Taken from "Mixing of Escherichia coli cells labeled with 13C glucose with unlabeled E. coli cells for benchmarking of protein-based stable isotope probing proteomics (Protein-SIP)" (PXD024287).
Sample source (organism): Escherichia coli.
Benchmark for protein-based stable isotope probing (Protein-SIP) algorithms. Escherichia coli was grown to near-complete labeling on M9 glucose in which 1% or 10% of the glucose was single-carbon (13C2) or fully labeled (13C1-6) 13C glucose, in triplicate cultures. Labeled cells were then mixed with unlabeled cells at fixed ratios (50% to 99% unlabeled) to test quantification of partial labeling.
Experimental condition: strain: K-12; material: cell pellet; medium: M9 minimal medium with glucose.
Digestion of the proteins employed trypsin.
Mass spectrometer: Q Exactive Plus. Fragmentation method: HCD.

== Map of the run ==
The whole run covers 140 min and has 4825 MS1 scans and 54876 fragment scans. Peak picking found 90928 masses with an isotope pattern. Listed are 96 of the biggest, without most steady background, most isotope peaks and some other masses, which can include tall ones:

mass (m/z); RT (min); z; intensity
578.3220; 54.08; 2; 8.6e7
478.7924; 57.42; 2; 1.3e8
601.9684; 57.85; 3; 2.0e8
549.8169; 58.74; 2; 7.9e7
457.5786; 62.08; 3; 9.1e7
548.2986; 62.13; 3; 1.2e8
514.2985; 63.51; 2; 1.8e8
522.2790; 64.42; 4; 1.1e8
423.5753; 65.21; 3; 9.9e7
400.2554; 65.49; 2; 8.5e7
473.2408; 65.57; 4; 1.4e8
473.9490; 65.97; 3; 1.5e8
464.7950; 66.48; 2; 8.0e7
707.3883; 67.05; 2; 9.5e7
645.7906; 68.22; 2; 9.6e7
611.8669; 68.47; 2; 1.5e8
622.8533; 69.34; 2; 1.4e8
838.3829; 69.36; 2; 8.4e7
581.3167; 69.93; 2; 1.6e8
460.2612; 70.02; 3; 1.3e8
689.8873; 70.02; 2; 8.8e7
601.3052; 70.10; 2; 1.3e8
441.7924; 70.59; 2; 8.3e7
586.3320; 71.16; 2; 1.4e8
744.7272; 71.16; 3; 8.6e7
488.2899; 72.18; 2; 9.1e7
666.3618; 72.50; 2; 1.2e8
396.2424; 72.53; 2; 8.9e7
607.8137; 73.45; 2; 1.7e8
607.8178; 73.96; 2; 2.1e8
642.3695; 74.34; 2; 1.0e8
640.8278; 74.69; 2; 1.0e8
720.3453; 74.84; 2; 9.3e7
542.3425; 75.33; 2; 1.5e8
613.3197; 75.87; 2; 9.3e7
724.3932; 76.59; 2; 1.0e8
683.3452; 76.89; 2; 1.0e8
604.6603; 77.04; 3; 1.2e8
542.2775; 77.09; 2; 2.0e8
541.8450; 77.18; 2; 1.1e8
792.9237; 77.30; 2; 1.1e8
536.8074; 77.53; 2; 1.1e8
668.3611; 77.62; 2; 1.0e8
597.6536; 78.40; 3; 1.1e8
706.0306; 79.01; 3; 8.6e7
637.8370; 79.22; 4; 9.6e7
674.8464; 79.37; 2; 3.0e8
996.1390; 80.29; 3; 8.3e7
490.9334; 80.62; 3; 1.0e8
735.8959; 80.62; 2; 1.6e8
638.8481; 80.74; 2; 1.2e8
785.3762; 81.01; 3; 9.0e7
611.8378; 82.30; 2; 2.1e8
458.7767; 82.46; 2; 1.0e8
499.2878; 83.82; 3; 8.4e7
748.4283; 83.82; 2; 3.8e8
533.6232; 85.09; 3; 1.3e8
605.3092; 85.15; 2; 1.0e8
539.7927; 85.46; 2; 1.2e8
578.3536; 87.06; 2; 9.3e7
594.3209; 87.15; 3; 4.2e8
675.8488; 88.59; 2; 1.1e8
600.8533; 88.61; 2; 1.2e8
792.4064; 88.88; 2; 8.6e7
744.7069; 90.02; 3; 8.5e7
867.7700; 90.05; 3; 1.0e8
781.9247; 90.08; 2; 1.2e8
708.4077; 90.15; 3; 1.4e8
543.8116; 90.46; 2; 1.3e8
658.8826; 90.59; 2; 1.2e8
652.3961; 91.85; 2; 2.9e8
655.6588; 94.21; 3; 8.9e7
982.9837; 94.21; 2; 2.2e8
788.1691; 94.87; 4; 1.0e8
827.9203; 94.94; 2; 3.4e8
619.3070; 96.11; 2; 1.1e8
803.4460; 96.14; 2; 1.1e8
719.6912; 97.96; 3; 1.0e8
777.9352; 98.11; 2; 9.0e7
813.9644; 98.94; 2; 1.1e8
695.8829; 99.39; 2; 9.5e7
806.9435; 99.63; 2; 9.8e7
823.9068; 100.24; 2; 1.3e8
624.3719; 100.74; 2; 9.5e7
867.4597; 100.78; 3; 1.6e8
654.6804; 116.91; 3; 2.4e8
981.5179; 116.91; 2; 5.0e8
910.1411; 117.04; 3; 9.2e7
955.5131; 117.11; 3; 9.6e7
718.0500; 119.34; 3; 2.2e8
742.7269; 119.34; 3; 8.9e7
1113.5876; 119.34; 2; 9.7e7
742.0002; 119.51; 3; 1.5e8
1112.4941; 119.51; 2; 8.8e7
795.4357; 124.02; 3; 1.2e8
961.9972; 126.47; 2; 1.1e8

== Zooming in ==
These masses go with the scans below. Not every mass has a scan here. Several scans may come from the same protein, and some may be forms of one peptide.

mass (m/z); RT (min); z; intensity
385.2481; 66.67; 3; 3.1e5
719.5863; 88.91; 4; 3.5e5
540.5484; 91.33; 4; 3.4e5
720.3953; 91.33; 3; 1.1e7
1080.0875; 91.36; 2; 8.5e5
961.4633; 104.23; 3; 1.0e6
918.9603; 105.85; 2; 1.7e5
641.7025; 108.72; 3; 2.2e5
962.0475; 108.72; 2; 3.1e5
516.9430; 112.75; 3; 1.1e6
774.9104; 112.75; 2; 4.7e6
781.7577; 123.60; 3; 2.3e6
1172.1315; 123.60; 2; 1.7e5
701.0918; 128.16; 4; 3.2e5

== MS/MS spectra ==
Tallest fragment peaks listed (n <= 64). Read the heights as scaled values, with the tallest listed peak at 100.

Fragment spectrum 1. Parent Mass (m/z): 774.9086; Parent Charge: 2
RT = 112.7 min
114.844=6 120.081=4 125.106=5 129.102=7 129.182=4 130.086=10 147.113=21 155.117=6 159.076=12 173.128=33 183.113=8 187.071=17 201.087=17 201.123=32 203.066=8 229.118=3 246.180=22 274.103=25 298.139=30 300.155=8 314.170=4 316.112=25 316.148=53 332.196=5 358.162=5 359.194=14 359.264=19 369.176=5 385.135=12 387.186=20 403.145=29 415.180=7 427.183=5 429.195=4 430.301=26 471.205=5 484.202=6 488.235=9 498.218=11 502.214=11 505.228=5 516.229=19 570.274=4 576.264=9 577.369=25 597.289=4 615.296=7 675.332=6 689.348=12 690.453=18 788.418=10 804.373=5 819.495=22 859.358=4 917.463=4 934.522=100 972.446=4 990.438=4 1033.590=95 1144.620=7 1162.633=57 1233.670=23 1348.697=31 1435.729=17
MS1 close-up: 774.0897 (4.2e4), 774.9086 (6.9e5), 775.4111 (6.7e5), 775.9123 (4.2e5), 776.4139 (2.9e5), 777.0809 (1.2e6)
Potential peptides:
1) LSDAEVDELFALVK, almost certain
Source protein: 3-isopropylmalate dehydratase small subunit (leuD, P30126)
What each peak is:
147.113 → y1
246.180 → y2
359.264 → y3
430.301 → y4
577.369 → y5
690.453 → y6
819.495 → y7
934.522 → y8
1033.590 → y9
1162.633 → y10
1233.670 → y11
1348.697 → y12
1435.729 → y13
201.123 → b2
316.148 → b3
387.186 → b4
516.229 → b5
615.296 → b6
859.358 → b8
972.446 → b9
129.102 → y1-H2O
130.086 → y1-NH3
1144.620 → y10-H2O
183.113 → b2-H2O
298.139 → b3-H2O
369.176 → b4-H2O
498.218 → b5-H2O
597.289 → b6-H2O
173.128 → a2
359.194 → a4
488.235 → a5
159.076 → int. DA-CO
187.071 → int. DA
201.087 → int. AE
203.066 → int. SD
229.118 → int. EV
274.103 → int. SDA
300.155 → int. AEV
316.112 → int. DAE
332.196 → int. LFA
358.162 → int. DEL
403.145 → int. SDAE
415.180 → int. DAEV
505.228 → int. DELF
120.081 → imm F

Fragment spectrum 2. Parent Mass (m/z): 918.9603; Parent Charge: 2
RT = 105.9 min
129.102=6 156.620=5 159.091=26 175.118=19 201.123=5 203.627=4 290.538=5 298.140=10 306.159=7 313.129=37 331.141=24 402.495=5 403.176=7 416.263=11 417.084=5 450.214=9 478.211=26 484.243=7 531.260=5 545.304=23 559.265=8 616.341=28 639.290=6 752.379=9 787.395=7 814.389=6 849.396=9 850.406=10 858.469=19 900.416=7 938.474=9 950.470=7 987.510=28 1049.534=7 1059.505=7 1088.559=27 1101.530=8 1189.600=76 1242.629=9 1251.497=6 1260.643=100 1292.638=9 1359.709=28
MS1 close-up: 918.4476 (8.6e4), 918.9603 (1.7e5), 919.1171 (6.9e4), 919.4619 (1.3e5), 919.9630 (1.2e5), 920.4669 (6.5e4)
Potential peptides:
1) GSWFVATTEELAELQR, almost certain
Source protein: tRNA pseudouridine synthase D (truD, Q57261)
What each peak is:
175.118 → y1
416.263 → y3
545.304 → y4
616.341 → y5
858.469 → y7
987.510 → y8
1088.559 → y9
1189.600 → y10
1260.643 → y11
1359.709 → y12
331.141 → b3
478.211 → b4
850.406 → b8
1242.629 → y11-H2O
313.129 → b3-H2O
559.265 → b5-H2O
450.214 → a4
159.091 → imm W

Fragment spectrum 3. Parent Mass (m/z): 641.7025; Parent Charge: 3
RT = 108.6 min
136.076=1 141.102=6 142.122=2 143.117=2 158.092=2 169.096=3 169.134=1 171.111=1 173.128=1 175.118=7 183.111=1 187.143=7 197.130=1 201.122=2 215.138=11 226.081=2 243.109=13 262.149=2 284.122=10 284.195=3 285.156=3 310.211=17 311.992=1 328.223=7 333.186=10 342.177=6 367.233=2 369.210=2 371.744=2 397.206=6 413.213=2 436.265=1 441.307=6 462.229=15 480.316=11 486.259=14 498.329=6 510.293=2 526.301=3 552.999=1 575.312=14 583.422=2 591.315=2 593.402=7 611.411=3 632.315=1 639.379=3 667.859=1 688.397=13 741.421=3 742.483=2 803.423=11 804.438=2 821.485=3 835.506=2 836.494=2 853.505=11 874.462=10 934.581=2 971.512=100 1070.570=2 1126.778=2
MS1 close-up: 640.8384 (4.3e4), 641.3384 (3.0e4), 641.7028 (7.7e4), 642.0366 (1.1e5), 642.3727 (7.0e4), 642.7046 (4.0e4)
Potential peptides:
1) LTILGINQVPADLIEASR, almost certain
Source protein: Glycine betaine/proline betaine transport system permease protein ProW (proW, P14176)
What each peak is:
175.118 → y1
262.149 → y2
333.186 → y3
462.229 → y4
575.312 → y5
688.397 → y6
803.423 → y7
874.462 → y8
971.512 → y9
486.259 → y9++
1070.570 → y10
215.138 → b2
328.223 → b3
441.307 → b4
498.329 → b5
611.411 → b6
853.505 → b8
158.092 → y1-NH3
591.315 → y11-NH3++
197.130 → b2-H2O
310.211 → b3-H2O
480.316 → b5-H2O
593.402 → b6-H2O
835.506 → b8-H2O
187.143 → a2
141.102 → int. PA-CO
143.117 → int. LG-CO
169.096 → int. PA
171.111 → int. LG
243.109 → int. NQ
284.122 → int. PAD
284.195 → int. ILG
285.156 → int. GIN
342.177 → int. NQV
397.206 → int. PADL
413.213 → int. GINQ
510.293 → int. PADLI

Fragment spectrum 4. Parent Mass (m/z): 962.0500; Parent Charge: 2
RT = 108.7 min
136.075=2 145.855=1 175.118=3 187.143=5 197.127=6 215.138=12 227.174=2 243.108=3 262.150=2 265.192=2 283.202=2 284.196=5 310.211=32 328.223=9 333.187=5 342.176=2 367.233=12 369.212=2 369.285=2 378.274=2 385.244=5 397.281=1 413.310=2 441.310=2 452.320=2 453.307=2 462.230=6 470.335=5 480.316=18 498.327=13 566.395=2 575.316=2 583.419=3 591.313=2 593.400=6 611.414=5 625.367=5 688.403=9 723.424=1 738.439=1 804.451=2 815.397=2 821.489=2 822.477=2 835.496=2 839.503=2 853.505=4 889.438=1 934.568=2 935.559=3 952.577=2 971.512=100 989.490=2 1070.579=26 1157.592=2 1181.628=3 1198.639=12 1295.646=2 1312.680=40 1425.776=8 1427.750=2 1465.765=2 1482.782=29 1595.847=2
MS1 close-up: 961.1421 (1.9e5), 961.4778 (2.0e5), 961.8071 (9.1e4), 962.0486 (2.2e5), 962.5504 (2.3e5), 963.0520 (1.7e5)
The same neutral mass as scan 3, at another charge and at about the same time. Shared peaks include that scan's y1, y2, y3, y4, y5, y6, y9 and y10.
Potential peptides:
1) LTILGINQVPADLIEASR, almost certain
Source protein: Glycine betaine/proline betaine transport system permease protein ProW (proW, P14176)
What each peak is:
175.118 → y1
262.150 → y2
333.187 → y3
462.230 → y4
575.316 → y5
688.403 → y6
971.512 → y9
1070.579 → y10
1198.639 → y11
1312.680 → y12
1425.776 → y13
1482.782 → y14
1595.847 → y15
215.138 → b2
328.223 → b3
441.310 → b4
498.327 → b5
611.414 → b6
853.505 → b8
952.577 → b9
1181.628 → y11-NH3
591.313 → y11-NH3++
1295.646 → y12-NH3
1465.765 → y14-NH3
197.127 → b2-H2O
310.211 → b3-H2O
480.316 → b5-H2O
593.400 → b6-H2O
835.496 → b8-H2O
934.568 → b9-H2O
935.559 → b9-NH3
187.143 → a2
413.310 → a4
470.335 → a5
583.419 → a6
227.174 → int. IL
243.108 → int. NQ
284.196 → int. ILG
342.176 → int. NQV
385.244 → int. TILG
397.281 → int. ILGI

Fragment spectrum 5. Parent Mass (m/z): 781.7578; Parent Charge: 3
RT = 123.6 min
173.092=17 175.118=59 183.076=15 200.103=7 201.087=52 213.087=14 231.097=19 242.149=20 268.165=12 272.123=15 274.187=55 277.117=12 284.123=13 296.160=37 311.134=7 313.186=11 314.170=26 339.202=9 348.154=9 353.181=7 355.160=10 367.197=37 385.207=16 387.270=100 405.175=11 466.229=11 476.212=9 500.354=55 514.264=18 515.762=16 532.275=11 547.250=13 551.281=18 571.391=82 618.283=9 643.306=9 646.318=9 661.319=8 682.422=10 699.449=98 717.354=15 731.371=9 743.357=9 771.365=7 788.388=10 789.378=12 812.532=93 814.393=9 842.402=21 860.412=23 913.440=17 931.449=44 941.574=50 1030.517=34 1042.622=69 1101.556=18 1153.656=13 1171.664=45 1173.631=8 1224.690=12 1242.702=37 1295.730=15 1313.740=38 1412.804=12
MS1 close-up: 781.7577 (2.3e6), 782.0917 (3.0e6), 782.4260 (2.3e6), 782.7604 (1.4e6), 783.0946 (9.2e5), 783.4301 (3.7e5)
Potential peptides:
1) EALAFEQAAVAAETELQALLVR, almost certain
Source protein: tRNA pseudouridine synthase D (truD, Q57261)
What each peak is:
175.118 → y1
274.187 → y2
387.270 → y3
500.354 → y4
571.391 → y5
699.449 → y6
812.532 → y7
941.574 → y8
1042.622 → y9
1171.664 → y10
1242.702 → y11
1313.740 → y12
1412.804 → y13
201.087 → b2
314.170 → b3
385.207 → b4
532.275 → b5
661.319 → b6
789.378 → b7
860.412 → b8
931.449 → b9
1030.517 → b10
1101.556 → b11
682.422 → y6-NH3
1153.656 → y10-H2O
1224.690 → y11-H2O
1295.730 → y12-H2O
183.076 → b2-H2O
296.160 → b3-H2O
367.197 → b4-H2O
514.264 → b5-H2O
643.306 → b6-H2O
771.365 → b7-H2O
842.402 → b8-H2O
913.440 → b9-H2O
173.092 → a2
200.103 → int. QA
213.087 → int. ET-H2O
231.097 → int. ET
242.149 → int. LQ
272.123 → int. AAE
277.117 → int. FE
313.186 → int. LQA
348.154 → int. AFE
405.175 → int. FEQ
476.212 → int. AFEQ

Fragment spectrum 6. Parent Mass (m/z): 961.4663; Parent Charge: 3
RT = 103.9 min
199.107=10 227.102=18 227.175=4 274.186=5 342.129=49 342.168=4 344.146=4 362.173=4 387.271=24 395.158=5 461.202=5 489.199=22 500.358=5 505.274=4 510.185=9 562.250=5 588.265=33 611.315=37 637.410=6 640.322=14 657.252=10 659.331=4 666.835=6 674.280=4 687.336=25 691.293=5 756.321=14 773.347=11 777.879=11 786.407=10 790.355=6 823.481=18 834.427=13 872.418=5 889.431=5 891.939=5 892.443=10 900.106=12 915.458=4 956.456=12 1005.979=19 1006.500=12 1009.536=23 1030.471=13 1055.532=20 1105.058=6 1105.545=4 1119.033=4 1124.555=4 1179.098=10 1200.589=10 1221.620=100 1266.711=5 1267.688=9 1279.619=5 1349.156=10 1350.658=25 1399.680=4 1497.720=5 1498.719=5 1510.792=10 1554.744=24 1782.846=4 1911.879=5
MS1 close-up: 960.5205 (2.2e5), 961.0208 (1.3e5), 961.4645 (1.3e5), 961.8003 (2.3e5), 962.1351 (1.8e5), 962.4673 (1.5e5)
Potential peptides:
1) ANPEDFVVVEDLGFEPDGEGEHILVR, almost certain
Source protein: tRNA pseudouridine synthase D (truD, Q57261)
What each peak is:
274.186 → y2
387.271 → y3
500.358 → y4
637.410 → y5
823.481 → y7
1009.536 → y9
505.274 → y9++
1124.555 → y10
1221.620 → y11
611.315 → y11++
1350.658 → y12
1497.720 → y13
1554.744 → y14
777.879 → y14++
834.427 → y15++
1782.846 → y16
891.939 → y16++
1911.879 → y17
956.456 → y17++
1005.979 → y18++
1055.532 → y19++
1105.058 → y20++
1349.156 → y24++
674.280 → b6
773.347 → b7
872.418 → b8
666.835 → y12-H2O++
395.158 → b4-NH3
510.185 → b5-NH3
657.252 → b6-NH3
756.321 → b7-NH3
199.107 → int. PE-CO
227.102 → int. PE
227.175 → int. IL
342.129 → int. PED
344.146 → int. VED
362.173 → int. DFV
489.199 → int. PEDF
588.265 → int. PEDFV
687.336 → int. PEDFVV
892.443 → y16++ 13C
1498.719 → y13 13C

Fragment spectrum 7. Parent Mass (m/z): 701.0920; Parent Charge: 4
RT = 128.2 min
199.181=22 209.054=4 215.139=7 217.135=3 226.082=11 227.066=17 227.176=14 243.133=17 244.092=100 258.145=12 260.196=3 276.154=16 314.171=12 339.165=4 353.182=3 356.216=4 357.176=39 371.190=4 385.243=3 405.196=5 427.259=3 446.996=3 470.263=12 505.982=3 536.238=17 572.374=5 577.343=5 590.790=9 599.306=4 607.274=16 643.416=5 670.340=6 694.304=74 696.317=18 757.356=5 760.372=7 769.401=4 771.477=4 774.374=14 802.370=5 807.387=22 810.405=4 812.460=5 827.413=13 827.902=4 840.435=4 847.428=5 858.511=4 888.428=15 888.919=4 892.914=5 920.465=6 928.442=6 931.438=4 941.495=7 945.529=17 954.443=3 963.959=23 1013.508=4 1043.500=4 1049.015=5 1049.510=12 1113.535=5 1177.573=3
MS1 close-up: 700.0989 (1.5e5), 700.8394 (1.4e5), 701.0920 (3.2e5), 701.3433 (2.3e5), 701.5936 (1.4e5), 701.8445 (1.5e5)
Potential peptides: unknown

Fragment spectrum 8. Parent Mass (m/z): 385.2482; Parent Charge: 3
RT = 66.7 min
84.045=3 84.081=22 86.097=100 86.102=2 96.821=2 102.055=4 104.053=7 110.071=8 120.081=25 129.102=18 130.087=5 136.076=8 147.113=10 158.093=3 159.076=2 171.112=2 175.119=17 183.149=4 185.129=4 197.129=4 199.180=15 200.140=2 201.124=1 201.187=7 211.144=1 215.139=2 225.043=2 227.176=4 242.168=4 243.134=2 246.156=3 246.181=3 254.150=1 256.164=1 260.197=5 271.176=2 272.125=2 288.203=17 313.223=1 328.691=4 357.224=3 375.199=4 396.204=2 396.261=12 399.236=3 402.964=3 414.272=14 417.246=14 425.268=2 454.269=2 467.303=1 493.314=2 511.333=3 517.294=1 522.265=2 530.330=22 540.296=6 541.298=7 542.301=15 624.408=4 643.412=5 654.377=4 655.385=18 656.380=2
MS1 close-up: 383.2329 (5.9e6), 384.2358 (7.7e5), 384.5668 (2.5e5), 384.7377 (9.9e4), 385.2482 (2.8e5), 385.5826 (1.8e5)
Potential peptides:
1) KALTPLLEIR, almost certain
Source protein: Putrescine transport ATP-binding protein PotG (potG, P31134)
What each peak is:
175.119 → y1
288.203 → y2
417.246 → y3
530.330 → y4
643.412 → y5
200.140 → b2
313.223 → b3
414.272 → b4
256.164 → b5++
624.408 → b6
158.093 → y1-NH3
271.176 → y2-NH3
399.236 → y3-H2O
396.261 → b4-H2O
493.314 → b5-H2O
183.149 → int. PL-CO
185.129 → int. AL
197.129 → int. LT-H2O
199.180 → int. LL-CO
211.144 → int. PL
215.139 → int. LT
227.176 → int. LL
243.134 → int. LE
84.045 → imm E-H2O
84.081 → imm K-NH3
86.097 → imm L/I
102.055 → imm E

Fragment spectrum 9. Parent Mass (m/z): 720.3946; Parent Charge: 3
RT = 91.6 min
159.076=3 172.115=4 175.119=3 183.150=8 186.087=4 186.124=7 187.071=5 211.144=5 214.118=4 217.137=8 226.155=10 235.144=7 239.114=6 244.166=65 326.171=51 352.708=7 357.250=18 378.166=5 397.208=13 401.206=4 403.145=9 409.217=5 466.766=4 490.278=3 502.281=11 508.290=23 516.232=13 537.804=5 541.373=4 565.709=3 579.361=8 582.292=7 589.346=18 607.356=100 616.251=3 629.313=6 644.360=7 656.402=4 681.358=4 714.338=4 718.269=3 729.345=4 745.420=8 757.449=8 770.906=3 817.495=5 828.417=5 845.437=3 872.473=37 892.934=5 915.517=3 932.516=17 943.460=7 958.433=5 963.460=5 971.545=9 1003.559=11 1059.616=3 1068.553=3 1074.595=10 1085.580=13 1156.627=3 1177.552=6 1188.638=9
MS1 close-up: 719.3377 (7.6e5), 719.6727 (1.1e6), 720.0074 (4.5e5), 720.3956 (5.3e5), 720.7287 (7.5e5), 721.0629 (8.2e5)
Potential peptides:
1) HTGLVVPLDAANVDTDAIIPK, almost certain
Source protein: 3-isopropylmalate dehydratase small subunit (leuD, P30126)
What each peak is:
244.166 → y2
357.250 → y3
541.373 → y5
656.402 → y6
757.449 → y7
872.473 → y8
971.545 → y9
1085.580 → y10
1156.627 → y11
239.114 → b2
409.217 → b4
508.290 → b5
607.356 → b6
352.708 → b7++
817.495 → b8
932.516 → b9
466.766 → b9++
1003.559 → b10
502.281 → b10++
1074.595 → b11
537.804 → b11++
1188.638 → b12
644.360 → b13++
845.437 → b17++
226.155 → y2-H2O
1068.553 → y10-NH3
490.278 → b5-H2O
589.346 → b6-H2O
579.361 → a6
159.076 → int. TG
183.150 → int. PL-CO
186.087 → int. AN
186.124 → int. NV-CO
187.071 → int. DA
211.144 → int. PL
214.118 → int. NV
326.171 → int. PLD
397.208 → int. PLDA
401.206 → int. TDAI
403.145 → int. DTDA
582.292 → int. PLDAAN

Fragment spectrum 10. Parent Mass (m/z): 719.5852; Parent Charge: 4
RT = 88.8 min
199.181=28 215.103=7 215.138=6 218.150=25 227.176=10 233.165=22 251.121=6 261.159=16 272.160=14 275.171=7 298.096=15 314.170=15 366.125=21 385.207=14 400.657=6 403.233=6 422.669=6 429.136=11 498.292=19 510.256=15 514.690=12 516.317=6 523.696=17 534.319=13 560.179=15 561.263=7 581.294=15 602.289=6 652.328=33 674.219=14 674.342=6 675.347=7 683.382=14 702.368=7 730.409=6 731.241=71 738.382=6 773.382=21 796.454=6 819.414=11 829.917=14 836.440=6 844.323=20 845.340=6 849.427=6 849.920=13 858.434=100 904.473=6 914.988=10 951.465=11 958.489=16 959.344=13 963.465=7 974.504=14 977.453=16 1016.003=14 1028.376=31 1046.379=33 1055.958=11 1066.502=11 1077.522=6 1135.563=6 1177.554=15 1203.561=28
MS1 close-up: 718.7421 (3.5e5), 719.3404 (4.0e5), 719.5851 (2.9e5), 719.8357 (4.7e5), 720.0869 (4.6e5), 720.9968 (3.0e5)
Potential peptides:
1) HC[Carbamidomethyl]MMNGLDSIGLTLQHDDAIAAYEAK selected as M+1, almost certain
Source protein: 3-isopropylmalate dehydratase small subunit (leuD, P30126)
What each peak is:
218.150 → y2
510.256 → y4
581.294 → y5
652.328 → y6
836.440 → y8
951.465 → y9
1066.502 → y10
1203.561 → y11
602.289 → y11++
773.382 → y14++
829.917 → y15++
858.434 → y16++
914.988 → y17++
958.489 → y18++
1016.003 → y19++
298.096 → b2
429.136 → b3
560.179 → b4
674.219 → b5
731.241 → b6
366.125 → b6++
844.323 → b7
422.669 → b7++
959.344 → b8
1046.379 → b9
523.696 → b9++
819.414 → y8-NH3
849.427 → y16-H2O++
849.920 → y16-NH3++
1028.376 → b9-H2O
514.690 → b9-H2O++
215.138 → int. LT
272.160 → int. GLT

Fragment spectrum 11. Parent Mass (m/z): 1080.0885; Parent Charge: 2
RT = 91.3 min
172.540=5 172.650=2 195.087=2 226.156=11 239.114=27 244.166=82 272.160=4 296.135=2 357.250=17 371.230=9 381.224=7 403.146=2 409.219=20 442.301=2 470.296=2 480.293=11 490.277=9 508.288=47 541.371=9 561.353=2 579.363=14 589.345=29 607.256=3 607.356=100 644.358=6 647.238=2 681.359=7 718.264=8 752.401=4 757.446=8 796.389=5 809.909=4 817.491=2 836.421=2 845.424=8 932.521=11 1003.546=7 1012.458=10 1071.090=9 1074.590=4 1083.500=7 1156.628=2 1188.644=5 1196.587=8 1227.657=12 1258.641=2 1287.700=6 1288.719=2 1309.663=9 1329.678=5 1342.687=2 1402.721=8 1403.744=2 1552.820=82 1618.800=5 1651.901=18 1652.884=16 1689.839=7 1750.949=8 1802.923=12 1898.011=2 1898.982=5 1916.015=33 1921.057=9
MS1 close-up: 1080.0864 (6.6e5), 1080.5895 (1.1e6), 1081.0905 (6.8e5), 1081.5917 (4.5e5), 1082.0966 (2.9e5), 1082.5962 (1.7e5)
The same neutral mass as scan 9, in a different charge state and at about the same time. Recurring here: scan 9's b12, b13++, b17++, y2, y3, y5, y7 and y11.
Potential peptides:
1) HTGLVVPLDAANVDTDAIIPK, almost certain
Source protein: 3-isopropylmalate dehydratase small subunit (leuD, P30126)
What each peak is:
244.166 → y2
357.250 → y3
541.371 → y5
757.446 → y7
1156.628 → y11
1227.657 → y12
1342.687 → y13
1552.820 → y15
1651.901 → y16
1750.949 → y17
1921.057 → y19
239.114 → b2
296.135 → b3
409.219 → b4
508.288 → b5
607.356 → b6
817.491 → b8
932.521 → b9
1003.546 → b10
1074.590 → b11
1188.644 → b12
1287.700 → b13
644.358 → b13++
1402.721 → b14
752.401 → b15++
1618.800 → b16
809.909 → b16++
1689.839 → b17
845.424 → b17++
1802.923 → b18
1916.015 → b19
226.156 → y2-H2O
490.277 → b5-H2O
589.345 → b6-H2O
836.421 → b17-H2O++
1898.011 → b19-H2O
1898.982 → b19-NH3
381.224 → a4
480.293 → a5
579.363 → a6
1071.090 → parent-H2O++
272.160 → int. TGL
371.230 → int. TGLV
403.146 → int. DTDA

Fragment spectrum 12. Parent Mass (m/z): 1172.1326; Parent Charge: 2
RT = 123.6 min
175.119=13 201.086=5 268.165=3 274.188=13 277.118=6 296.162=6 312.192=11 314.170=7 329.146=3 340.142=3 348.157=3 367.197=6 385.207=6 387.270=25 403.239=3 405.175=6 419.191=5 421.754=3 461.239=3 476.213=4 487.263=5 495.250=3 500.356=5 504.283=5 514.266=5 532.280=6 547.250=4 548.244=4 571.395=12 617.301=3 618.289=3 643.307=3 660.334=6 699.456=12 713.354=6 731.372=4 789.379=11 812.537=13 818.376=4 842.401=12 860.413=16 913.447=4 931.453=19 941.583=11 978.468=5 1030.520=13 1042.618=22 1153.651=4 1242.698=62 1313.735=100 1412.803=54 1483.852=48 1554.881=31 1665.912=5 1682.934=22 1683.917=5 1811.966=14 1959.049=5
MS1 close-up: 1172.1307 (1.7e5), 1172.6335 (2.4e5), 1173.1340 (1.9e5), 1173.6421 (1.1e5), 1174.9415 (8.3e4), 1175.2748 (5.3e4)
Same neutral mass as scan 5, at another charge and at about the same time. Recurring here: that scan's y5, y6, y7, y8, y9, y11, y12 and y13.
Potential peptides:
1) EALAFEQAAVAAETELQALLVR, almost certain
Source protein: tRNA pseudouridine synthase D (truD, Q57261)
What each peak is:
175.119 → y1
274.188 → y2
387.270 → y3
500.356 → y4
571.395 → y5
699.456 → y6
812.537 → y7
941.583 → y8
1042.618 → y9
1242.698 → y11
1313.735 → y12
1412.803 → y13
1483.852 → y14
1554.881 → y15
1682.934 → y16
1811.966 → y17
1959.049 → y18
201.086 → b2
314.170 → b3
385.207 → b4
532.280 → b5
789.379 → b7
860.413 → b8
931.453 → b9
1030.520 → b10
1153.651 → y10-H2O
1665.912 → y16-NH3
296.162 → b3-H2O
367.197 → b4-H2O
514.266 → b5-H2O
643.307 → b6-H2O
842.401 → b8-H2O
913.447 → b9-H2O
504.283 → a5
277.118 → int. FE
329.146 → int. EQA
348.157 → int. AFE
405.175 → int. FEQ
461.239 → int. LAFE
476.213 → int. AFEQ

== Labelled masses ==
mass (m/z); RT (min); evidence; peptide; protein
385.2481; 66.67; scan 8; KALTPLLEIR; potG
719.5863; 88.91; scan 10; HC[Carbamidomethyl]MMNGLDSIGLTLQHDDAIAAYEAK selected as M+1; leuD
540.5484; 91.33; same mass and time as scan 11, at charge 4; HTGLVVPLDAANVDTDAIIPK; leuD
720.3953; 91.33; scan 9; HTGLVVPLDAANVDTDAIIPK; leuD
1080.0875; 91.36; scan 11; HTGLVVPLDAANVDTDAIIPK; leuD
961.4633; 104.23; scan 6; ANPEDFVVVEDLGFEPDGEGEHILVR; truD
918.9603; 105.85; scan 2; GSWFVATTEELAELQR; truD
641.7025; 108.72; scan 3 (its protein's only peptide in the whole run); LTILGINQVPADLIEASR; proW (rests on one peptide)
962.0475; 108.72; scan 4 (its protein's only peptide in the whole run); LTILGINQVPADLIEASR; proW (rests on one peptide)
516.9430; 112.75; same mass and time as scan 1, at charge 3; LSDAEVDELFALVK; leuD
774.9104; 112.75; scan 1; LSDAEVDELFALVK; leuD
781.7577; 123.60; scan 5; EALAFEQAAVAAETELQALLVR; truD
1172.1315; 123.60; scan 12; EALAFEQAAVAAETELQALLVR; truD
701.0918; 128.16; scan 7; no label; -

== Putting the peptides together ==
- Scans 1, 9, 10 and 11: 3 peptides of 3-isopropylmalate dehydratase small subunit (leuD, P30126). These scans cover residues 8-28, 124-137 and 170-195 of its 201 residues.
- Scans 2, 5, 6 and 12: 3 peptides of tRNA pseudouridine synthase D (truD, Q57261). These scans cover residues 22-47, 231-246 and 270-291 of its 349 residues.